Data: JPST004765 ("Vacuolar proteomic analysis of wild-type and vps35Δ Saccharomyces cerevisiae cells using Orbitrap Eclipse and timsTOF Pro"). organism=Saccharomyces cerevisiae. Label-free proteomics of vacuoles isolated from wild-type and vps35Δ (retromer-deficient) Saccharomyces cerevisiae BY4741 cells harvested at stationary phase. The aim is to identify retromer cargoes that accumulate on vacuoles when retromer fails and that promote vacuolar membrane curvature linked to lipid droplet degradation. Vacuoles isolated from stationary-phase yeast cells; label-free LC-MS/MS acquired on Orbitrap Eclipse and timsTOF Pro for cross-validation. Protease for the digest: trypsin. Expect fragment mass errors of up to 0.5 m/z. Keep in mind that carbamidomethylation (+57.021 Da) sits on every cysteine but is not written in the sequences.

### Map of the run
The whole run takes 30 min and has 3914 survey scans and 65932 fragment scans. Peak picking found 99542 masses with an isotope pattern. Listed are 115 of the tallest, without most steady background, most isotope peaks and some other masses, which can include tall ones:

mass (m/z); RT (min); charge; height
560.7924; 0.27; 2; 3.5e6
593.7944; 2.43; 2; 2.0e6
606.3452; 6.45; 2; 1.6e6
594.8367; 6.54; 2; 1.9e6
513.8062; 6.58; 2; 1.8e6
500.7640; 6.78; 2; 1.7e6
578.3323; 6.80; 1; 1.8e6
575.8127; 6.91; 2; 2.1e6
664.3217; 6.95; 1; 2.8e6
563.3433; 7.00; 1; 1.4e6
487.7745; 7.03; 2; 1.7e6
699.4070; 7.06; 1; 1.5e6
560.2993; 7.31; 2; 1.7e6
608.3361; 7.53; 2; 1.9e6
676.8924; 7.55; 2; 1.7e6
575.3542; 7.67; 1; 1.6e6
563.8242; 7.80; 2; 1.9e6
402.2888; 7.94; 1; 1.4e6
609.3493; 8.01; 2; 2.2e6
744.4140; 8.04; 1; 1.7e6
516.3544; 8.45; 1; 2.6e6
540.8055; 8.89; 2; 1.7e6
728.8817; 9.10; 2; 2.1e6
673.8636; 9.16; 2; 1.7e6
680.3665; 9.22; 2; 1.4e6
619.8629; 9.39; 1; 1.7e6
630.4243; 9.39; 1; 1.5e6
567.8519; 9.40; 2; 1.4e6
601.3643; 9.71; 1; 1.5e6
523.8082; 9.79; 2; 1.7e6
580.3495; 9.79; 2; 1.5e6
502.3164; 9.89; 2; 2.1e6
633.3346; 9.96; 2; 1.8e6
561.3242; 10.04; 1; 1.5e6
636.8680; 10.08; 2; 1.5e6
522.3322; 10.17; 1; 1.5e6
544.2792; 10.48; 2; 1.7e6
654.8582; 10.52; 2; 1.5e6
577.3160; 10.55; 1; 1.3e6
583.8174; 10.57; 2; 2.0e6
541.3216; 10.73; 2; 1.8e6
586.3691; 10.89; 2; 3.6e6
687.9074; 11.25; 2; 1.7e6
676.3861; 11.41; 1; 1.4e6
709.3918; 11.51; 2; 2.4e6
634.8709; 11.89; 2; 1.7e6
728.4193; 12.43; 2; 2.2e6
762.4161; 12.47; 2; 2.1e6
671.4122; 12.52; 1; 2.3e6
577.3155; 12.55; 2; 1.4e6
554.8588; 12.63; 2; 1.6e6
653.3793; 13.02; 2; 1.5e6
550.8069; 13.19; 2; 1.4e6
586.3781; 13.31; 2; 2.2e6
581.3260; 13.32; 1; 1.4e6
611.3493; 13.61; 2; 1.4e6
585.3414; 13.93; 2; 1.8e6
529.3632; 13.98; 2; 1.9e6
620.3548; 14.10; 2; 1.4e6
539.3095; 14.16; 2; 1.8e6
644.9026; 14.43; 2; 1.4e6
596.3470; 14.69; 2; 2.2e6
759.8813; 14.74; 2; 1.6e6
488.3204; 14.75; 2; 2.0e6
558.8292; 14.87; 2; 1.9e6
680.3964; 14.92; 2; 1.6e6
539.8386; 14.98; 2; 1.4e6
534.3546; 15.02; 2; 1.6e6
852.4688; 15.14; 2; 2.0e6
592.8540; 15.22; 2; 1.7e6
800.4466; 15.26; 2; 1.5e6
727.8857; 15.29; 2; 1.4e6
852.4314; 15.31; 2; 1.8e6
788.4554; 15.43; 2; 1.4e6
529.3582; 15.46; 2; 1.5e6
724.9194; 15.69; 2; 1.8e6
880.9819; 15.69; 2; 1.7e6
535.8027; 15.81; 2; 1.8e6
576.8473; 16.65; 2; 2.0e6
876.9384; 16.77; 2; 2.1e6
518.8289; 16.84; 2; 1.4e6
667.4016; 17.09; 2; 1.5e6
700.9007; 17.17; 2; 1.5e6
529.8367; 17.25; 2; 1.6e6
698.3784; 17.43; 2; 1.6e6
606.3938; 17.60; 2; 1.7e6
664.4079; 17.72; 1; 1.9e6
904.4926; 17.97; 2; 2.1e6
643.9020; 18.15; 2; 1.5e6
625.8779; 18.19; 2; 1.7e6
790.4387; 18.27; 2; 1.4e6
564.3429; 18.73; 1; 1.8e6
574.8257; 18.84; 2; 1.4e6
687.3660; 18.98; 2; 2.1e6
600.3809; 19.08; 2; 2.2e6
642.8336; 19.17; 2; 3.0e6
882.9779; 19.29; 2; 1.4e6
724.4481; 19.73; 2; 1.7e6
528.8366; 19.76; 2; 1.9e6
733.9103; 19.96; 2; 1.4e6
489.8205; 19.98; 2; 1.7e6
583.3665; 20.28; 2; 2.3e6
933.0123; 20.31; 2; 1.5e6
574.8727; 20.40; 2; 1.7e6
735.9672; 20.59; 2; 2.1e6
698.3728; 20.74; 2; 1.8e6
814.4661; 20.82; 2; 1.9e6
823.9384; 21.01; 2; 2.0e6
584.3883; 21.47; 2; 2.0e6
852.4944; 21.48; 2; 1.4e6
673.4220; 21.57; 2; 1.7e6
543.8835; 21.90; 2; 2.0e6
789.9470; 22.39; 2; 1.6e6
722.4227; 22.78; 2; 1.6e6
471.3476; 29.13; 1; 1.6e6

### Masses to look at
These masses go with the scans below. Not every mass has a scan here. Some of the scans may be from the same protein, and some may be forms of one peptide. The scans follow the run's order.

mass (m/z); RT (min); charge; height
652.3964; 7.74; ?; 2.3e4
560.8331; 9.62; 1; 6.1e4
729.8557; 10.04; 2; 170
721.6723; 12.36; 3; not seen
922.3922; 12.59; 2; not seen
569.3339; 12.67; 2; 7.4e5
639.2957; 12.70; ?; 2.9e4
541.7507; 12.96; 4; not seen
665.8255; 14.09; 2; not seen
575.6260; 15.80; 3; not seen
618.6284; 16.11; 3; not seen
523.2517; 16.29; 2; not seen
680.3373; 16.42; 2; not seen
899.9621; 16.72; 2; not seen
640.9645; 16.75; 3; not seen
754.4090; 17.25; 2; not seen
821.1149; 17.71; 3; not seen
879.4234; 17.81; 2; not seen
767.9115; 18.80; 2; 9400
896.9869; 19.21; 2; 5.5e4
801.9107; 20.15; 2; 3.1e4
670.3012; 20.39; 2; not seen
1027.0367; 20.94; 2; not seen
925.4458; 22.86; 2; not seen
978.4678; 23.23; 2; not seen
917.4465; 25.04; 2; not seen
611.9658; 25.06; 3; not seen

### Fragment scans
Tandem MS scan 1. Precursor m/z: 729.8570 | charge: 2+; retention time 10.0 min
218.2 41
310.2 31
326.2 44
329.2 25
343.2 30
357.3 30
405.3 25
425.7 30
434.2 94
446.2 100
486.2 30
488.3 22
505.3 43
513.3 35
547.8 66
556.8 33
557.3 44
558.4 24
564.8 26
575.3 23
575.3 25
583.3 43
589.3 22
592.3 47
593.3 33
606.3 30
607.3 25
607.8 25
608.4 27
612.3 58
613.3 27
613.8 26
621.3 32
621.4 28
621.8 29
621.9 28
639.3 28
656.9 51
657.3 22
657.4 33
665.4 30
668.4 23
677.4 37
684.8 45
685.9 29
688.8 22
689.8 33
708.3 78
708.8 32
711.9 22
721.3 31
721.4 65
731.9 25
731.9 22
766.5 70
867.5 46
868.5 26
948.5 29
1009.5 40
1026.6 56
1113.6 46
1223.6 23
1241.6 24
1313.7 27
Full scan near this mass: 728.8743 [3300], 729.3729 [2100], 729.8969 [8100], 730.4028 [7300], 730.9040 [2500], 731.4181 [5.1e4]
Peak assignments: 218.2 y2, 434.2 y4, 505.3 y5, 592.3 y6, 558.4 b5, 766.5 b7, 867.5 b8, 513.3 b10 2+, 556.8 b11 2+, 1241.6 b12, 621.3 b12 2+, 656.9 b13 2+, 329.2 y3-H2O, 488.3 y5-NH3, 575.3 y6-NH3, 613.8 y12-H2O 2+, 326.2 b3-H2O, 677.4 b6-H2O, 1223.6 b12-H2O, 868.5 b8 isotope
Peptide matches:
1. LTELTHATSASEAQ | 99%
Protein: Protein GVP36 (GVP36, P40531)

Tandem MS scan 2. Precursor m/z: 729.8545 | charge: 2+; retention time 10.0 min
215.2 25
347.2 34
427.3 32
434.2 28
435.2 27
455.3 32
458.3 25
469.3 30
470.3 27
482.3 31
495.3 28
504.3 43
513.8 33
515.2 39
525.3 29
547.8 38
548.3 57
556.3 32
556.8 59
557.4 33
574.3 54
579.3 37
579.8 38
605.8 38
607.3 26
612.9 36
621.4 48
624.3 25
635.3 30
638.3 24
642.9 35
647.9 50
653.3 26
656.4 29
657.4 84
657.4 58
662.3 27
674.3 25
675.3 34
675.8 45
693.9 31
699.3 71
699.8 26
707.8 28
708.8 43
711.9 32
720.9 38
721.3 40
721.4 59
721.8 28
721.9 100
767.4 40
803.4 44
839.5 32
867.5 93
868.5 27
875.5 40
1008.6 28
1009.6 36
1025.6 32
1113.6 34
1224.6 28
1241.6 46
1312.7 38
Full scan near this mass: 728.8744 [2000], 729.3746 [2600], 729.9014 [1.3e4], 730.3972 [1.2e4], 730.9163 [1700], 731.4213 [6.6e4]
Same precursor as scan 1 and at about the same time. Recurring here: that scan's b8, b12 and y4.
Peak assignments: 347.2 y3, 434.2 y4, 215.2 b2, 867.5 b8, 1025.6 b10, 1241.6 b12, 1312.7 b13, 720.9 p-H2O 2+, 868.5 b8 isotope
Peptide matches:
1. LTELTHATSASEAQ | 50%
Protein: Protein GVP36 (GVP36, P40531), if the peptide is right

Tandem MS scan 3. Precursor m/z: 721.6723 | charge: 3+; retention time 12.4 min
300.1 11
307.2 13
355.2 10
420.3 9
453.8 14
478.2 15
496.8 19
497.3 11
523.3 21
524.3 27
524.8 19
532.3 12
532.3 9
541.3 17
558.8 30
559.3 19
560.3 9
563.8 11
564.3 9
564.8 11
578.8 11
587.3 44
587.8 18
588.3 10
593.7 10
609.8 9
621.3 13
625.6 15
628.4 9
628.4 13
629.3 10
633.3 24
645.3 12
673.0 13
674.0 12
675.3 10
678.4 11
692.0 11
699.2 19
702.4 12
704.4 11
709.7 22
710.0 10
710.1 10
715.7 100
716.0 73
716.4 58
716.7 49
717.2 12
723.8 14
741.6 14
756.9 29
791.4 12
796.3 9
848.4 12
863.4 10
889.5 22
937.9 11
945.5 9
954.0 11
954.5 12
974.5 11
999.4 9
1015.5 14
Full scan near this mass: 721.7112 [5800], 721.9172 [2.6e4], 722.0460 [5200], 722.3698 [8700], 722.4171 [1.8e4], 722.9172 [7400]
Peak assignments: 307.2 y2, 420.3 y3, 628.4 y5, 791.4 y6, 558.8 y9 2+, 587.3 y10 2+, 756.9 y13 2+, 523.3 b4, 524.3 b9 2+, 633.3 b5-H2O, 889.5 y15 2+ or y7-NH3, 715.7 p-H2O 3+
Peptide matches:
1. EQQHQPQNGPLDYAHICK | 99%
Protein: Uncharacterized protein YBR126W-A (YBR126W-A, Q8TGU7)

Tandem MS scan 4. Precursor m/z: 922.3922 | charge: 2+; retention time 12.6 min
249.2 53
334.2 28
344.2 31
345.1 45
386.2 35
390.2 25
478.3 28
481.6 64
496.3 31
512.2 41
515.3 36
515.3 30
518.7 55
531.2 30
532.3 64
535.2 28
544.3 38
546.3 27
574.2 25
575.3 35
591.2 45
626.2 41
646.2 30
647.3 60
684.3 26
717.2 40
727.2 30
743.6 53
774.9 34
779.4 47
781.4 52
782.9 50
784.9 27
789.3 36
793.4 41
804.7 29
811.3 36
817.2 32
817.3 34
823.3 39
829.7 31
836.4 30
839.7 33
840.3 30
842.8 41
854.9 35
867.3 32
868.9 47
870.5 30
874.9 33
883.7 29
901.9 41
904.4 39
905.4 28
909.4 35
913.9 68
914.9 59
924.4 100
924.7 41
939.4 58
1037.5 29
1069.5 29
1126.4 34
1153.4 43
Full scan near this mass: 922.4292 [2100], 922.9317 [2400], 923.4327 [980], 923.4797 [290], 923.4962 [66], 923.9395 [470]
Peak assignments: 532.3 y4, 647.3 y5, 939.4 y7, 1153.4 y9, 544.3 b4, 784.9 b12 2+, 515.3 y4-NH3, 1037.5 y8-NH3
Peptide matches:
1. HNYEFVDEYDQQEK | 90%
Protein: U3 small nucleolar RNA-associated protein 12 (DIP2, Q12220)

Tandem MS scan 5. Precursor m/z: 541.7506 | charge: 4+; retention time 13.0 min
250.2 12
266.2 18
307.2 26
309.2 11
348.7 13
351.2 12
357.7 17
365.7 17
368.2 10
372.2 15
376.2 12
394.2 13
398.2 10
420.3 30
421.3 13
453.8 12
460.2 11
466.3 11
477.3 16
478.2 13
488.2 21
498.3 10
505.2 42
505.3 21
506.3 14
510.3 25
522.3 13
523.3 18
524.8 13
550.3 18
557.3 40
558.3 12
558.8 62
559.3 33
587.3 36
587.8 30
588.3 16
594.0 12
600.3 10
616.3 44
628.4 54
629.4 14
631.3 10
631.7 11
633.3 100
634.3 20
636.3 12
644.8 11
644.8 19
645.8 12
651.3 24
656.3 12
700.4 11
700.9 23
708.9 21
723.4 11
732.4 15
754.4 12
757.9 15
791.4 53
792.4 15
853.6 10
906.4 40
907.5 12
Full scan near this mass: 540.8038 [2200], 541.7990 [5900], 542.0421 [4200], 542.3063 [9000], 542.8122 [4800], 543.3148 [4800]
Relative to scan 3, the neutral mass is about 0.98 Da heavier. Shared peaks include that scan's b4, b9 2+, y2, y3, y5, y6, y9 2+ and y10 2+.
Peak assignments: 307.2 y2, 420.3 y3, 557.3 y4, 628.4 y5, 791.4 y6, 906.4 y7, 558.8 y9 2+, 587.3 y10 2+, 644.8 y11 2+, 708.9 y12 2+, 523.3 b4, 651.3 b5, 524.8 b9 2+, 368.2 b3-H2O, 633.3 b5-H2O, 505.2 b4-H2O or y13 3+, 558.3 y4 isotope, 629.4 y5 isotope, 792.4 y6 isotope, 907.5 y7 isotope
Peptide matches:
1. EQQHQPQN[Deamidated]GPLDYAHICK | 95%
Protein: Uncharacterized protein YBR126W-A (YBR126W-A, Q8TGU7)

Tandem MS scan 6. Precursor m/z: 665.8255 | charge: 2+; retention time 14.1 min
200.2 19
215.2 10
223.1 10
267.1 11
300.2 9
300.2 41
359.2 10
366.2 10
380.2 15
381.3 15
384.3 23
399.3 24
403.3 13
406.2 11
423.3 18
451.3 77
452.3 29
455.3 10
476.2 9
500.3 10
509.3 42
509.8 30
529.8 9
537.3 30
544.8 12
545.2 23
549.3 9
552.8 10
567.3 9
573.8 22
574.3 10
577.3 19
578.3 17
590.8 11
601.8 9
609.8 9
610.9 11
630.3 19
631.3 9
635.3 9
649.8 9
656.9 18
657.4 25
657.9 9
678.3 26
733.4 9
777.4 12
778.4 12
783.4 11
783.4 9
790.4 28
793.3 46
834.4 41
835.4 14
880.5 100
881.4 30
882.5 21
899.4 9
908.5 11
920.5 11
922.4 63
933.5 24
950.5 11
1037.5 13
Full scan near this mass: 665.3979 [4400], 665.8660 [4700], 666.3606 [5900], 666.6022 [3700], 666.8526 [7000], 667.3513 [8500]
Peak assignments: 381.3 y3, 567.3 y4, 783.4 y6, 880.5 y7, 509.3 y8 2+, 573.8 y9 2+, 630.3 y10 2+, 451.3 b4, 635.3 b6, 950.5 b8, 1037.5 b9, 549.3 y4-H2O, 678.3 y5-H2O, 423.3 a4, 656.9 p-H2O 2+, 452.3 b4 isotope, 881.4 y7 isotope
Peptide matches:
1. ALEHPSEWSFK | 99%
Protein: TATA-binding protein-associated factor MOT1 (MOT1, P32333)

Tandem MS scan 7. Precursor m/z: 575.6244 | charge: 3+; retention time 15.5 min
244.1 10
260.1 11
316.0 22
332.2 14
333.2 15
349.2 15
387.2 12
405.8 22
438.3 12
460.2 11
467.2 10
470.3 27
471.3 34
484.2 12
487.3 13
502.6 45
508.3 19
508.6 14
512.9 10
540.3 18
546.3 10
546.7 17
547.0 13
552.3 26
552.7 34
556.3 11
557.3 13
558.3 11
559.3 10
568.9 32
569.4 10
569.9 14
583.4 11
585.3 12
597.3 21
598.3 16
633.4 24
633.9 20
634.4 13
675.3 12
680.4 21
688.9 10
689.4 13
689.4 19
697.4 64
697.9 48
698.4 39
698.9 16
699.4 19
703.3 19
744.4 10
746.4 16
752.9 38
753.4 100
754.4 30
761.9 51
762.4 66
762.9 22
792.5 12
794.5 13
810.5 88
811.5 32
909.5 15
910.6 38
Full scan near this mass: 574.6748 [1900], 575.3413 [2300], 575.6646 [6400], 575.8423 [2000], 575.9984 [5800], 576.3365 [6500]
Peak assignments: 333.2 y3, 470.3 y4, 583.4 y5, 697.4 y6, 810.5 y7, 405.8 y7 2+, 909.5 y8, 568.9 y10 2+, 633.4 y11 2+, 697.9 y12 2+, 761.9 y13 2+, 460.2 b4, 703.3 b6, 680.4 y6-NH3, 811.5 y7 isotope
Peptide matches:
1. AMQEENLVLNLHGEK | 99%
Protein: Dihydroorotase (URA4, P20051)

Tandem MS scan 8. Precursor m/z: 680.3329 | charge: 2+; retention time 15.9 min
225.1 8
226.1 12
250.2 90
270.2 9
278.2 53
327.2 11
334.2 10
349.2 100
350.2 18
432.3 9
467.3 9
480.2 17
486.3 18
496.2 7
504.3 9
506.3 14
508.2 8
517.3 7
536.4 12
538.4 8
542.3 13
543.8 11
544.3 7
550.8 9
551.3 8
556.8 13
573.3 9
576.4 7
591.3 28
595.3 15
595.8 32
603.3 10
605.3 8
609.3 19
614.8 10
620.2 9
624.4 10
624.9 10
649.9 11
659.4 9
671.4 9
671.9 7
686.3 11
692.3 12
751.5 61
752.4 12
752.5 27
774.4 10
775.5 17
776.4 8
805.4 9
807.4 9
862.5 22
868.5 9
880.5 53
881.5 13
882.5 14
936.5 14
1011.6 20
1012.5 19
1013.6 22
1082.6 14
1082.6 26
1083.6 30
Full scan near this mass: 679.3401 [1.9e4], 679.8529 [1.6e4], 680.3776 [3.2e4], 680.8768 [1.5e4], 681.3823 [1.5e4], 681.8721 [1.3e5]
Peak assignments: 536.4 y4, 751.5 y6, 880.5 y7, 1011.6 y8, 506.3 y8 2+, 1082.6 y9, 278.2 b2, 349.2 b3, 480.2 b4, 609.3 b5, 862.5 y7-H2O, 591.3 b5-H2O, 807.4 b7-NH3, 250.2 a2, 671.4 p-H2O 2+, 350.2 b3 isotope, 752.4 y6 isotope, 881.5 y7 isotope
Peptide matches:
1. NYAMESQYILK | 99%
Protein: TATA-binding protein-associated factor MOT1 (MOT1, P32333)

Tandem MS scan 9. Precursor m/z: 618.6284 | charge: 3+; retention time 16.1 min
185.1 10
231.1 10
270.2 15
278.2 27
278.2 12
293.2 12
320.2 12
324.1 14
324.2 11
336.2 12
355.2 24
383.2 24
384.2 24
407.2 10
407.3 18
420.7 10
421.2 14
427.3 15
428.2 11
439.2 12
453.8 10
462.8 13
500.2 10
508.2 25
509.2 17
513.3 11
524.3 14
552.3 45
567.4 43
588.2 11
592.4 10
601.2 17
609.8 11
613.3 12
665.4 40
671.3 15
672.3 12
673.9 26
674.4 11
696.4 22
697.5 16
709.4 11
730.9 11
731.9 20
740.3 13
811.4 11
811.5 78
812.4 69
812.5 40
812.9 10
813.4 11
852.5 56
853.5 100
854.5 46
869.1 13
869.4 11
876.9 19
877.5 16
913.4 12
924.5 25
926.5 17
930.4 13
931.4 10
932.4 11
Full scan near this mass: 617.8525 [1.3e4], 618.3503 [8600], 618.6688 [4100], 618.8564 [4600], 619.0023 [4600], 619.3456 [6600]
Peak assignments: 567.4 y5, 696.4 y6, 811.5 y7, 924.5 y8, 462.8 y8 2+, 592.4 y10 2+, 673.9 y11 2+, 730.9 y12 2+, 876.9 y14 2+, 231.1 b2, 508.2 b4, 671.3 b5, 930.4 b7
Peptide matches:
1. TEYNYCVLDEGHIIK | 99%
Protein: TATA-binding protein-associated factor MOT1 (MOT1, P32333)

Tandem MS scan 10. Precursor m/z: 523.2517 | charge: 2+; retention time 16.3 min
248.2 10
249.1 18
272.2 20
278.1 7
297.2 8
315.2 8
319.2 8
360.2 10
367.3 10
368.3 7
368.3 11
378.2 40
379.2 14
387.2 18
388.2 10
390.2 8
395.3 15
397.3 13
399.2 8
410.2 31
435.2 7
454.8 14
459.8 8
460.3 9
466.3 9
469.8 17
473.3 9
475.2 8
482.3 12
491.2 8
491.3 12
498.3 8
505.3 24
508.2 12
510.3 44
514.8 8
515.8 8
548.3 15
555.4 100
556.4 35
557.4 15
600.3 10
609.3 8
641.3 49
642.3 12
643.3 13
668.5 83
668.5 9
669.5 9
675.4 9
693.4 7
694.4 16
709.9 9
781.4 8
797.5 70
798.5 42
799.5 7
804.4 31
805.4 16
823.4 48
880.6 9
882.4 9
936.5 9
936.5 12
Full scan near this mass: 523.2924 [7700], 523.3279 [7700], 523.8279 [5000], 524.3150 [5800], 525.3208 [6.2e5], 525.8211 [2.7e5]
Peak assignments: 248.2 y2, 395.3 y3, 510.3 y4, 641.3 y5, 804.4 y6, 387.2 b3-H2O, 781.4 b6-NH3, 882.4 b7-NH3, 642.3 y5 isotope, 805.4 y6 isotope
Peptide matches:
1. QLYMDFTK | 99%
Protein: TATA-binding protein-associated factor MOT1 (MOT1, P32333)

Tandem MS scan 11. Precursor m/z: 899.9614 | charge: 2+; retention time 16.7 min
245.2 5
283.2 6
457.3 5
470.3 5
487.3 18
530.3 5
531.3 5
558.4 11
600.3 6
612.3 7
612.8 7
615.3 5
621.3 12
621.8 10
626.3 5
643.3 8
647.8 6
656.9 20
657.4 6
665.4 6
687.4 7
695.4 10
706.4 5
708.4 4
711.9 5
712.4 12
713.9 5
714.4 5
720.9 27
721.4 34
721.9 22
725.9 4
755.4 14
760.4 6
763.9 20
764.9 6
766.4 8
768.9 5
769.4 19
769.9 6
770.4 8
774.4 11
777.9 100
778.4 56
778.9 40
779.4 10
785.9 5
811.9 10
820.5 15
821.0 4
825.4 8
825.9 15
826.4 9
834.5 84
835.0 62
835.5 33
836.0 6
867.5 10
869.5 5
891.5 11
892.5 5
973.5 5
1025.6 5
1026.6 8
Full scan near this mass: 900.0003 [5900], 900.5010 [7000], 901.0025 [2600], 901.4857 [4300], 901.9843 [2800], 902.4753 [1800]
Against scan 1, this peptide measures about 340.21 Da heavier. Recurring here: scan 1's b7, b8 and b13 2+. Shifted by that mass: scan 1's y4 to 774.4 (y7 here).
Peak assignments: 245.2 y2, 487.3 y4, 687.4 y6, 774.4 y7, 457.3 b4, 695.4 b6, 766.4 b7, 867.5 b8, 1025.6 b10, 656.9 b13 2+, 720.9 b14 2+, 777.9 b15 2+, 470.3 y4-NH3, 530.3 a5, 558.4 y5 or b5, 621.3 y12 2+ or b12 2+, 834.5 b16 2+ or y16-H2O 2+
Peptide matches:
1. LTELTHATSASEAQNIL | 99%
Protein: Protein GVP36 (GVP36, P40531)

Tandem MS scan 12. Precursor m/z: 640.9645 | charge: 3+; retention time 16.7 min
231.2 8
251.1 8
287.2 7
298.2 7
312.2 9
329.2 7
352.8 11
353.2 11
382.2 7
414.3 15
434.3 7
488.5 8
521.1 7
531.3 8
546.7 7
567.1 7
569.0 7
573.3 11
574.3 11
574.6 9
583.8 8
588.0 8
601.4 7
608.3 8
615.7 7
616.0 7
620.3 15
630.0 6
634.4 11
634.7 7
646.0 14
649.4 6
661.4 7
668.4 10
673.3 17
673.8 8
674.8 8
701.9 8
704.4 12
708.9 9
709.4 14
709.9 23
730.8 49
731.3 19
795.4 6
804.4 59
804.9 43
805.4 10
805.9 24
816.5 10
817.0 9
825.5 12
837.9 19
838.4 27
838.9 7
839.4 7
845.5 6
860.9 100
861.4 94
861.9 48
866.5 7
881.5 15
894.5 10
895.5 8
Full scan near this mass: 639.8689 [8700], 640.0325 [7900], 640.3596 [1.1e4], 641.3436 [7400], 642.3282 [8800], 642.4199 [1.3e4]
Peak assignments: 434.3 y4, 573.3 y10 2+, 630.0 y11 2+, 673.3 y12 2+, 730.8 y13 2+, 804.4 y14 2+, 860.9 y15 2+, 287.2 y3-H2O, 845.5 b8-H2O
Peptide matches:
1. SILFDSLSDHENEEASK | 99%
Protein: TATA-binding protein-associated factor MOT1 (MOT1, P32333)

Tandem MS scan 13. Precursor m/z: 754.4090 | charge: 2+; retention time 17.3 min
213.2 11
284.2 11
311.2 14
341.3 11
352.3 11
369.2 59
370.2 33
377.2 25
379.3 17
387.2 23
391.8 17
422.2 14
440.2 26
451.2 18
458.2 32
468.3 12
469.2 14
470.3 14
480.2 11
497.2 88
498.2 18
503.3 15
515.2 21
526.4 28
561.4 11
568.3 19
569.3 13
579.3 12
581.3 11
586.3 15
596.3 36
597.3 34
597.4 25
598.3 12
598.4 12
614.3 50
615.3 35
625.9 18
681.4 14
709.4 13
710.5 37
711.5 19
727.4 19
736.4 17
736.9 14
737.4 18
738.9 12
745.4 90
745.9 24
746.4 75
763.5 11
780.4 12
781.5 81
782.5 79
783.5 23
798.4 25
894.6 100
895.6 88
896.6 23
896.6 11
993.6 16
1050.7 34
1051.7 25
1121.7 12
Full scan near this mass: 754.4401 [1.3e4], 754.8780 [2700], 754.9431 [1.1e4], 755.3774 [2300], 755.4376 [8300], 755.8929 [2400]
Peak assignments: 284.2 y2, 468.3 y4, 710.5 y6, 781.5 y7, 894.6 y8, 993.6 y9, 1050.7 y10, 1121.7 y11, 561.4 y11 2+, 625.9 y12 2+, 387.2 b3, 458.2 b4, 515.2 b5, 614.3 b6, 727.4 b7, 798.4 b8, 379.3 y3-H2O, 763.5 y7-H2O, 369.2 b3-H2O, 440.2 b4-H2O, 497.2 b5-H2O, 596.3 b6-H2O, 709.4 b7-H2O, 780.4 b8-H2O, 586.3 a6, 745.4 p-H2O 2+, 711.5 y6 isotope, 1051.7 y10 isotope
Peptide matches:
1. EQEAGVLALEALHK | 99%
Protein: TATA-binding protein-associated factor MOT1 (MOT1, P32333)

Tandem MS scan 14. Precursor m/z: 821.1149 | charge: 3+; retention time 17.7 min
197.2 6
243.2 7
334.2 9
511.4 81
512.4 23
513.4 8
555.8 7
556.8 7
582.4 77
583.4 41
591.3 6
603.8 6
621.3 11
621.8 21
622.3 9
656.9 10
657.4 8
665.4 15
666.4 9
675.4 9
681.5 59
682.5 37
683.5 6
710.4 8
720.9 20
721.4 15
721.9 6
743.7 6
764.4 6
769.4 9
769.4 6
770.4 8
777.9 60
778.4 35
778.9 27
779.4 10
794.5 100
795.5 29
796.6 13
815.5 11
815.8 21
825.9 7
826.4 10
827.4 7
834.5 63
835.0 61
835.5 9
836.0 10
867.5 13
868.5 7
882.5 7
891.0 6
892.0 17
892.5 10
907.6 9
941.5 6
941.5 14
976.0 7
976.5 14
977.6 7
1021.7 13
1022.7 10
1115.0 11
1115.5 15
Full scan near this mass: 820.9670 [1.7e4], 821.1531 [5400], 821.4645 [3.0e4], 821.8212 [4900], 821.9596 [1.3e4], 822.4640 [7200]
Compared with scan 11, this peptide measures about 662.41 Da heavier. The peaks in common include scan 11's b8, b13 2+, b14 2+ and b15 2+. Shifted by that mass: that scan's y2 to 907.6 (y9 here).
Peak assignments: 511.4 y5, 582.4 y6, 681.5 y7, 794.5 y8, 907.6 y9, 1021.7 y10, 675.4 y13 2+, 867.5 b8, 621.3 b12 2+, 656.9 b13 2+, 720.9 b14 2+, 777.9 b15 2+, 834.5 b16 2+, 891.0 b17 2+, 976.0 b19 2+, 243.2 y2-NH3, 197.2 b2-H2O, 815.5 p-H2O 3+, 512.4 y5 isotope, 795.5 y8 isotope, 868.5 b8 isotope
Peptide matches:
1. LTELTHATSASEAQNILVAPGPIK | 90%
Protein: Protein GVP36 (GVP36, P40531)

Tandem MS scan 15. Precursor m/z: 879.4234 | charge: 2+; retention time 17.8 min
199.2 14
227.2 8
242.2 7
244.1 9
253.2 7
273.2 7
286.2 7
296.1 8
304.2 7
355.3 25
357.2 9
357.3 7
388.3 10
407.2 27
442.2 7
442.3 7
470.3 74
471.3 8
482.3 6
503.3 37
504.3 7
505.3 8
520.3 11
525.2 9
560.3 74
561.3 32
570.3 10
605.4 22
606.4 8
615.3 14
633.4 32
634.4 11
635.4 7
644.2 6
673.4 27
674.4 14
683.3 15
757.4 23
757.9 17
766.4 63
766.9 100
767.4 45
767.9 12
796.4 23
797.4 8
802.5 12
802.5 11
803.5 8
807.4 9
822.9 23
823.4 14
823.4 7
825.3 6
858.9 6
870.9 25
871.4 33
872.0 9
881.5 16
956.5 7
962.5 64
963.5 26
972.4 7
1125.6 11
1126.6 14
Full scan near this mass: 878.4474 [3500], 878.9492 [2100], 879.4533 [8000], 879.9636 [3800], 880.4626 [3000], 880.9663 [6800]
Peak assignments: 388.3 y3, 503.3 y4, 560.3 y5, 673.4 y6, 802.5 y7, 962.5 y8, 1125.6 y9, 766.4 y12 2+, 822.9 y13 2+, 227.2 b2, 355.3 b3, 470.3 b4, 633.4 b5, 796.4 b6, 956.5 b7, 757.4 y12-H2O 2+, 615.3 b5-H2O, 199.2 a2, 442.3 a4, 605.4 a5, 471.3 b4 isotope, 504.3 y4 isotope, 561.3 y5 isotope, 634.4 b5 isotope, 674.4 y6 isotope, 797.4 b6 isotope, 963.5 y8 isotope
Peptide matches:
1. IIQDYYCELGDLQK | 99%
Protein: TATA-binding protein-associated factor MOT1 (MOT1, P32333)

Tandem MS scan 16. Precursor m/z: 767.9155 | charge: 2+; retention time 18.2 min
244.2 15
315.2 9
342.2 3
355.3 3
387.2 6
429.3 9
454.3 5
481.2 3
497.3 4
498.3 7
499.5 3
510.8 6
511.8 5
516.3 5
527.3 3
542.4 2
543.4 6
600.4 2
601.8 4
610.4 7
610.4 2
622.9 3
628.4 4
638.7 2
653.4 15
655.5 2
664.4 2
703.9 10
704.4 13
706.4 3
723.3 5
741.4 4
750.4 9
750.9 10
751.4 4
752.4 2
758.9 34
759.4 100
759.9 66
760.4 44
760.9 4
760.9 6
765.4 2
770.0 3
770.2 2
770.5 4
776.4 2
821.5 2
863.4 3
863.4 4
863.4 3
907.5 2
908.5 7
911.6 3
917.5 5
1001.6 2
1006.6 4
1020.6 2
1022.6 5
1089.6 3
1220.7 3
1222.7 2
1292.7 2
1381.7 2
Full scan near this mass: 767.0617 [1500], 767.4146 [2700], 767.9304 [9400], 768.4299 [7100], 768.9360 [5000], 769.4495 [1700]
Peak assignments: 244.2 y2, 315.2 y3, 429.3 y4, 542.4 y5, 655.5 y6, 770.5 y7, 454.3 y8 2+, 510.8 y9 2+, 653.4 y12 2+, 703.9 y13 2+, 628.4 b6, 765.4 b7, 1220.7 b11, 497.3 b5-H2O, 498.3 b5-NH3, 610.4 b6-H2O, 863.4 b8-NH3, 1089.6 b10-NH3, 758.9 p-H2O 2+, 499.5 b5-NH3 isotope
Peptide matches:
1. QTGLDLHDIINAPK | 99%
Protein: TATA-binding protein-associated factor MOT1 (MOT1, P32333)

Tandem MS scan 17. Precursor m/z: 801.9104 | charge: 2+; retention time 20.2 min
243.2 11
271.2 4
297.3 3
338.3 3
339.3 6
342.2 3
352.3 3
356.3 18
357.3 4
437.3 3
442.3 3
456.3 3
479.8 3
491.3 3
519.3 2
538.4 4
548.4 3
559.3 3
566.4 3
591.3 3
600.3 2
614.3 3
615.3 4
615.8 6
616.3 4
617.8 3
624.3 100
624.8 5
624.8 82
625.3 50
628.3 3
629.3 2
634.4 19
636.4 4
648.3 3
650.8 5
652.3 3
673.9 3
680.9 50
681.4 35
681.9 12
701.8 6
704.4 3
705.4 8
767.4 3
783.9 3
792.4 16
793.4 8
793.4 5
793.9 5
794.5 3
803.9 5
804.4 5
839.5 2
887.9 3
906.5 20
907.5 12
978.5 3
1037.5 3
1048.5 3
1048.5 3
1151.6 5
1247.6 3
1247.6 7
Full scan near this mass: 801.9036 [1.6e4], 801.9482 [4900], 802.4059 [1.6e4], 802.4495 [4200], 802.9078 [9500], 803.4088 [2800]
Peak assignments: 634.4 y6, 705.4 y7, 792.4 y8, 906.5 y9, 1037.5 y10, 519.3 y10 2+, 1247.6 y12, 624.3 y12 2+, 680.9 y13 2+, 243.2 b2, 356.3 b3, 566.4 b5, 559.3 y5-H2O, 616.3 y6-H2O, 338.3 b3-H2O, 548.4 b5-H2O, 538.4 a5, 357.3 b3 isotope, 907.5 y9 isotope
Peptide matches:
1. EILPLMNSAGSLSDR | 99%
Protein: TATA-binding protein-associated factor MOT1 (MOT1, P32333)

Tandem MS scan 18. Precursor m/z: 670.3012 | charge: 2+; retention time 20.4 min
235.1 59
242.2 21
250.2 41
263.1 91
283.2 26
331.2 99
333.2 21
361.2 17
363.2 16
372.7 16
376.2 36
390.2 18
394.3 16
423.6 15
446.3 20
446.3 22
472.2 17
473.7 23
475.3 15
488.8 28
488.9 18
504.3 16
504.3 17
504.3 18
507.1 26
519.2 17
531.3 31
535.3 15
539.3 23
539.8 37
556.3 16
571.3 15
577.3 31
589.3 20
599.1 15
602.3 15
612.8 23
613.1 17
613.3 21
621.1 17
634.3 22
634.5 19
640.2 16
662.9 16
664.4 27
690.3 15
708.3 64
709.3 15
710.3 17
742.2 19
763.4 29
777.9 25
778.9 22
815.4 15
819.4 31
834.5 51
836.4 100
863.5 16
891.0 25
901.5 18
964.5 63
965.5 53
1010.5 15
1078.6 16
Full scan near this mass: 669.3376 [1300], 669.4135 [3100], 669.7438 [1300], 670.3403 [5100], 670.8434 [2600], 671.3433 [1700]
Peak assignments: 331.2 y3, 446.3 y4, 577.3 y5, 708.3 y6, 836.4 y7, 964.5 y8, 539.3 y9 2+, 612.8 y10 2+, 263.1 b2, 376.2 b3, 504.3 b4, 763.4 b6, 690.3 y6-H2O, 819.4 y7-NH3, 235.1 a2, 1078.6 a9, 709.3 y6 isotope
Peptide matches:
1. DFIQQMMDPSK | 99%
Protein: TATA-binding protein-associated factor MOT1 (MOT1, P32333)

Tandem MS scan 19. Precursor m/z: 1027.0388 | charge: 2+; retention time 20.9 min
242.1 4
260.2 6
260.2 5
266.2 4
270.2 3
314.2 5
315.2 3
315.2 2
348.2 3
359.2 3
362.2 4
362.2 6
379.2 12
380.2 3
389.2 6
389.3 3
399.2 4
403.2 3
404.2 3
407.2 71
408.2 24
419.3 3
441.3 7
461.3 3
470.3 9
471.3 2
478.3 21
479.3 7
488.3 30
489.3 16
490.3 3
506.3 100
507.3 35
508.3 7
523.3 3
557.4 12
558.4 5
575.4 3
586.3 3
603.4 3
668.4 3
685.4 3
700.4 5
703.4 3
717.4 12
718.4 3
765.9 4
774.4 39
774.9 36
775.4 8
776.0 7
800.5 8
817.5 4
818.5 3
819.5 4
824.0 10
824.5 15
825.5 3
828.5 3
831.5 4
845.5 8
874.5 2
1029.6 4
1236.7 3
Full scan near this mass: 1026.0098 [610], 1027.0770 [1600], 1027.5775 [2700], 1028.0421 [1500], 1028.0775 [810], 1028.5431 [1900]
Peak assignments: 359.2 y3, 557.4 y5, 717.4 y6, 845.5 y7, 1236.7 y10, 774.4 y13 2+, 824.0 y14 2+, 407.2 b4, 506.3 b5, 603.4 b6, 817.5 b8, 700.4 y6-NH3, 828.5 y7-NH3, 389.2 b4-H2O, 488.3 b5-H2O, 379.2 a4, 478.3 a5, 575.4 a6, 408.2 b4 isotope, 507.3 b5 isotope, 558.4 y5 isotope, 718.4 y6 isotope
Peptide matches:
1. STAFVPTIEYVQCPTVIK | 99%
Protein: Actin-like protein ARP9 (ARP9, Q05123)

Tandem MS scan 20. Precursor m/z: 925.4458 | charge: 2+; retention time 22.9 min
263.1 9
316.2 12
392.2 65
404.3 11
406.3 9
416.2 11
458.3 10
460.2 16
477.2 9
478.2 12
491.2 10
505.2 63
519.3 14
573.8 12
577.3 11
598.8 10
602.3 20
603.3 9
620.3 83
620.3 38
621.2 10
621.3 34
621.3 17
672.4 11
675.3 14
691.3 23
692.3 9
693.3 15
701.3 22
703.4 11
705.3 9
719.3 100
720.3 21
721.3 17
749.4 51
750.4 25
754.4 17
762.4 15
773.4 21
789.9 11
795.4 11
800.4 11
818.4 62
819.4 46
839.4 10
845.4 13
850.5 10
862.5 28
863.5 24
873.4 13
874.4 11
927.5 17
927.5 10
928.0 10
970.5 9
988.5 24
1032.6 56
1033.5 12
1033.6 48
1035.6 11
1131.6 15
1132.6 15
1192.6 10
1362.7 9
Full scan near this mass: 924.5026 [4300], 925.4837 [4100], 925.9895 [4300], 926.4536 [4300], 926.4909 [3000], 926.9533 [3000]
Peak assignments: 404.3 y3, 519.3 y4, 620.3 y5, 749.4 y6, 862.5 y7, 1032.6 y9, 1131.6 y10, 263.1 b2, 392.2 b3, 505.2 b4, 719.3 b6, 818.4 b7, 988.5 b9, 845.4 y7-NH3, 602.3 b5-H2O, 701.3 b6-H2O, 800.4 b7-H2O, 970.5 b9-H2O, 477.2 a4, 691.3 a6, 603.3 b5-H2O isotope, 621.2 y5 isotope, 720.3 b6 isotope, 750.4 y6 isotope, 1033.5 y9 isotope
Peptide matches:
1. DM[Oxidation]ELDVVGLLETDTQR | 99%
Protein: Protein CWH43 (CWH43, P25618)

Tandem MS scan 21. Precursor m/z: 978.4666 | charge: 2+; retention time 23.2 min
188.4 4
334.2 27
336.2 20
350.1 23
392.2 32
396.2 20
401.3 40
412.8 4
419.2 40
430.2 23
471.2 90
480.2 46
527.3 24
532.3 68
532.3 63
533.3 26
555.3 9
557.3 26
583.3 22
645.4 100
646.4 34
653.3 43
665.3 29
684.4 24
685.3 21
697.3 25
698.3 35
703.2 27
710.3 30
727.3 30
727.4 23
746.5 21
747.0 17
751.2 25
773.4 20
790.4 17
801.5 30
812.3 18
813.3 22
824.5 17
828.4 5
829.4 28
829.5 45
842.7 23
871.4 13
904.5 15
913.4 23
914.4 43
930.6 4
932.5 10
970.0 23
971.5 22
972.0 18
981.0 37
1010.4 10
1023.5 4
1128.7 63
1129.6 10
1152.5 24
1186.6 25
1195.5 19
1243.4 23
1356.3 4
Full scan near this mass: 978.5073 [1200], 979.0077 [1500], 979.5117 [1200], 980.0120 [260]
Peak assignments: 419.2 y3, 532.3 y4, 645.4 y5, 930.6 y7, 1128.7 y9, 336.2 b3, 828.4 b7, 727.4 y6-NH3, 583.3 b5-NH3, 697.3 b6-NH3, 1195.5 b10-NH3, 471.2 a4, 646.4 y5 isotope, 1129.6 y9 isotope
Peptide matches:
1. MGFYTNNPTWVILDER | 99%
Protein: Protein CWH43 (CWH43, P25618)

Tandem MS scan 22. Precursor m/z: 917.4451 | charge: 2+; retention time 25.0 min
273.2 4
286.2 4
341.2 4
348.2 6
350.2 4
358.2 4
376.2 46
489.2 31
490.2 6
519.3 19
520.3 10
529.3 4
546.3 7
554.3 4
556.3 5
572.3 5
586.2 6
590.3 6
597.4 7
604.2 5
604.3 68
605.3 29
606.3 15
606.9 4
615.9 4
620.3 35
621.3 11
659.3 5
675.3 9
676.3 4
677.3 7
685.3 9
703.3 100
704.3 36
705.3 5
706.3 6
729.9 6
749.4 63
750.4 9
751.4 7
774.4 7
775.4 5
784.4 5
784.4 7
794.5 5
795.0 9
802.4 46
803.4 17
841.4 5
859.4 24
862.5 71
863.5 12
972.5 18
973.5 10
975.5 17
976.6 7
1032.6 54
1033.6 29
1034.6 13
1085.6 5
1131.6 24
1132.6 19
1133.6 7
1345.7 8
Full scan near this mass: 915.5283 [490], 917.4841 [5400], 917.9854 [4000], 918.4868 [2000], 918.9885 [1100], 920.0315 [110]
Relative to scan 20, the neutral mass is about 16.00 Da lighter. Shared peaks include that scan's y4, y5, y6, y7, y9 and y10. Moved by the same mass: that scan's b3 to 376.2, b4 to 489.2, b6 to 703.3, b7 to 802.4, b9 to 972.5.
Peak assignments: 519.3 y4, 620.3 y5, 749.4 y6, 862.5 y7, 975.5 y8, 1032.6 y9, 1131.6 y10, 615.9 y11 2+, 1345.7 y12, 729.9 y13 2+, 794.5 y14 2+, 376.2 b3, 489.2 b4, 604.3 b5, 703.3 b6, 802.4 b7, 859.4 b8, 972.5 b9, 1085.6 b10, 286.2 y2-NH3, 358.2 b3-H2O, 586.2 b5-H2O, 685.3 b6-H2O, 784.4 b7-H2O, 841.4 b8-H2O, 348.2 a3, 675.3 a6, 774.4 a7, 490.2 b4 isotope, 605.3 b5 isotope, 621.3 y5 isotope, 704.3 b6 isotope, 750.4 y6 isotope, 803.4 b7 isotope, 863.5 y7 isotope, 973.5 b9 isotope, 976.6 y8 isotope, 1033.6 y9 isotope, 1132.6 y10 isotope
Peptide matches:
1. DMELDVVGLLETDTQR | 99%
Protein: Protein CWH43 (CWH43, P25618)

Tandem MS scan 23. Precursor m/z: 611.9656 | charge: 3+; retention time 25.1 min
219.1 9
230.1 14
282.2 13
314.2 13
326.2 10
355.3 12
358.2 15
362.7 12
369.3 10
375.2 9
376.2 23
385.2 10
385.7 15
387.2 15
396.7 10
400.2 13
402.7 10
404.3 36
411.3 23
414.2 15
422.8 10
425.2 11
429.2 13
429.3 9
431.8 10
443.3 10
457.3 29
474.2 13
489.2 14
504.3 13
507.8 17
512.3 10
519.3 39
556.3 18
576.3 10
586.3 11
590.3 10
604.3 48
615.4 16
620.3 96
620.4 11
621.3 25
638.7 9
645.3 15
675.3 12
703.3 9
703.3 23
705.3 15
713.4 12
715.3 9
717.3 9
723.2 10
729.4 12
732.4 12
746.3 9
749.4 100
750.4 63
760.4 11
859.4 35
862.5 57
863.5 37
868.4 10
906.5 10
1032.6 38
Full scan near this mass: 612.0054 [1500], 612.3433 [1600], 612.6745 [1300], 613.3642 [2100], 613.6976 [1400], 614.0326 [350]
The same neutral mass as scan 22, at another charge and at about the same time. Recurring here: that scan's b5, b6, b8, y4, y5, y6, y7 and y9.
Peak assignments: 404.3 y3, 519.3 y4, 620.3 y5, 749.4 y6, 375.2 y6 2+, 862.5 y7, 431.8 y7 2+, 1032.6 y9, 376.2 b3, 489.2 b4, 604.3 b5, 703.3 b6, 859.4 b8, 387.2 y3-NH3, 732.4 y6-NH3, 586.3 b5-H2O, 219.1 a2, 675.3 a6, 750.4 y6 isotope, 863.5 y7 isotope
Peptide matches:
1. DMELDVVGLLETDTQR | 99%
Protein: Protein CWH43 (CWH43, P25618)

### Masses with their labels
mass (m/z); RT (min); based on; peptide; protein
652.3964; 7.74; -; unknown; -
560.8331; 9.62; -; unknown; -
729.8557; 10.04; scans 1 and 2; LTELTHATSASEAQ; GVP36
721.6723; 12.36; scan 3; EQQHQPQNGPLDYAHICK; YBR126W-A
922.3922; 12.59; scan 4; HNYEFVDEYDQQEK; DIP2
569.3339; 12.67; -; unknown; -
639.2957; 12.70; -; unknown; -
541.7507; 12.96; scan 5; EQQHQPQN[Deamidated]GPLDYAHICK; YBR126W-A
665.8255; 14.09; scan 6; ALEHPSEWSFK; MOT1
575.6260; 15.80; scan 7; AMQEENLVLNLHGEK; URA4
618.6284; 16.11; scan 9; TEYNYCVLDEGHIIK; MOT1
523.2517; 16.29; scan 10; QLYMDFTK; MOT1
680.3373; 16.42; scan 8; NYAMESQYILK; MOT1
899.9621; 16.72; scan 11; LTELTHATSASEAQNIL; GVP36
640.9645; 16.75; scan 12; SILFDSLSDHENEEASK; MOT1
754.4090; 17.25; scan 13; EQEAGVLALEALHK; MOT1
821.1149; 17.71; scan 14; LTELTHATSASEAQNILVAPGPIK; GVP36
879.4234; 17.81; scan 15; IIQDYYCELGDLQK; MOT1
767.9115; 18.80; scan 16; QTGLDLHDIINAPK; MOT1
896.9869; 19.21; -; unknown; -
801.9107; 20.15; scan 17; EILPLMNSAGSLSDR; MOT1
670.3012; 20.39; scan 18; DFIQQMMDPSK; MOT1
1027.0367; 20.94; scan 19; STAFVPTIEYVQCPTVIK; ARP9
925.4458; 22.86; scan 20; DM[Oxidation]ELDVVGLLETDTQR; CWH43
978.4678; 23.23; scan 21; MGFYTNNPTWVILDER; CWH43
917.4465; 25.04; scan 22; DMELDVVGLLETDTQR; CWH43
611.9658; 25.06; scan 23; DMELDVVGLLETDTQR; CWH43

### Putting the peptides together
- Scans 1, 11 and 14: 3 peptides of Protein GVP36 (GVP36, P40531). These scans cover residues 106-129 of its 326 residues. Scan 2 may belong here too.
- Scans 6, 8, 9, 10, 12, 13, 15, 16, 17 and 18: 10 peptides of TATA-binding protein-associated factor MOT1 (MOT1, P32333). These scans cover residues 534-544, 653-663, 1062-1078, 1154-1168, 1248-1258, 1400-1414, 1485-1498, 1520-1541 and 1597-1610 of its 1867 residues.
- Scans 20, 21, 22 and 23: 2 peptides of Protein CWH43 (CWH43, P25618). These scans cover residues 399-414 and 709-724 of its 953 residues.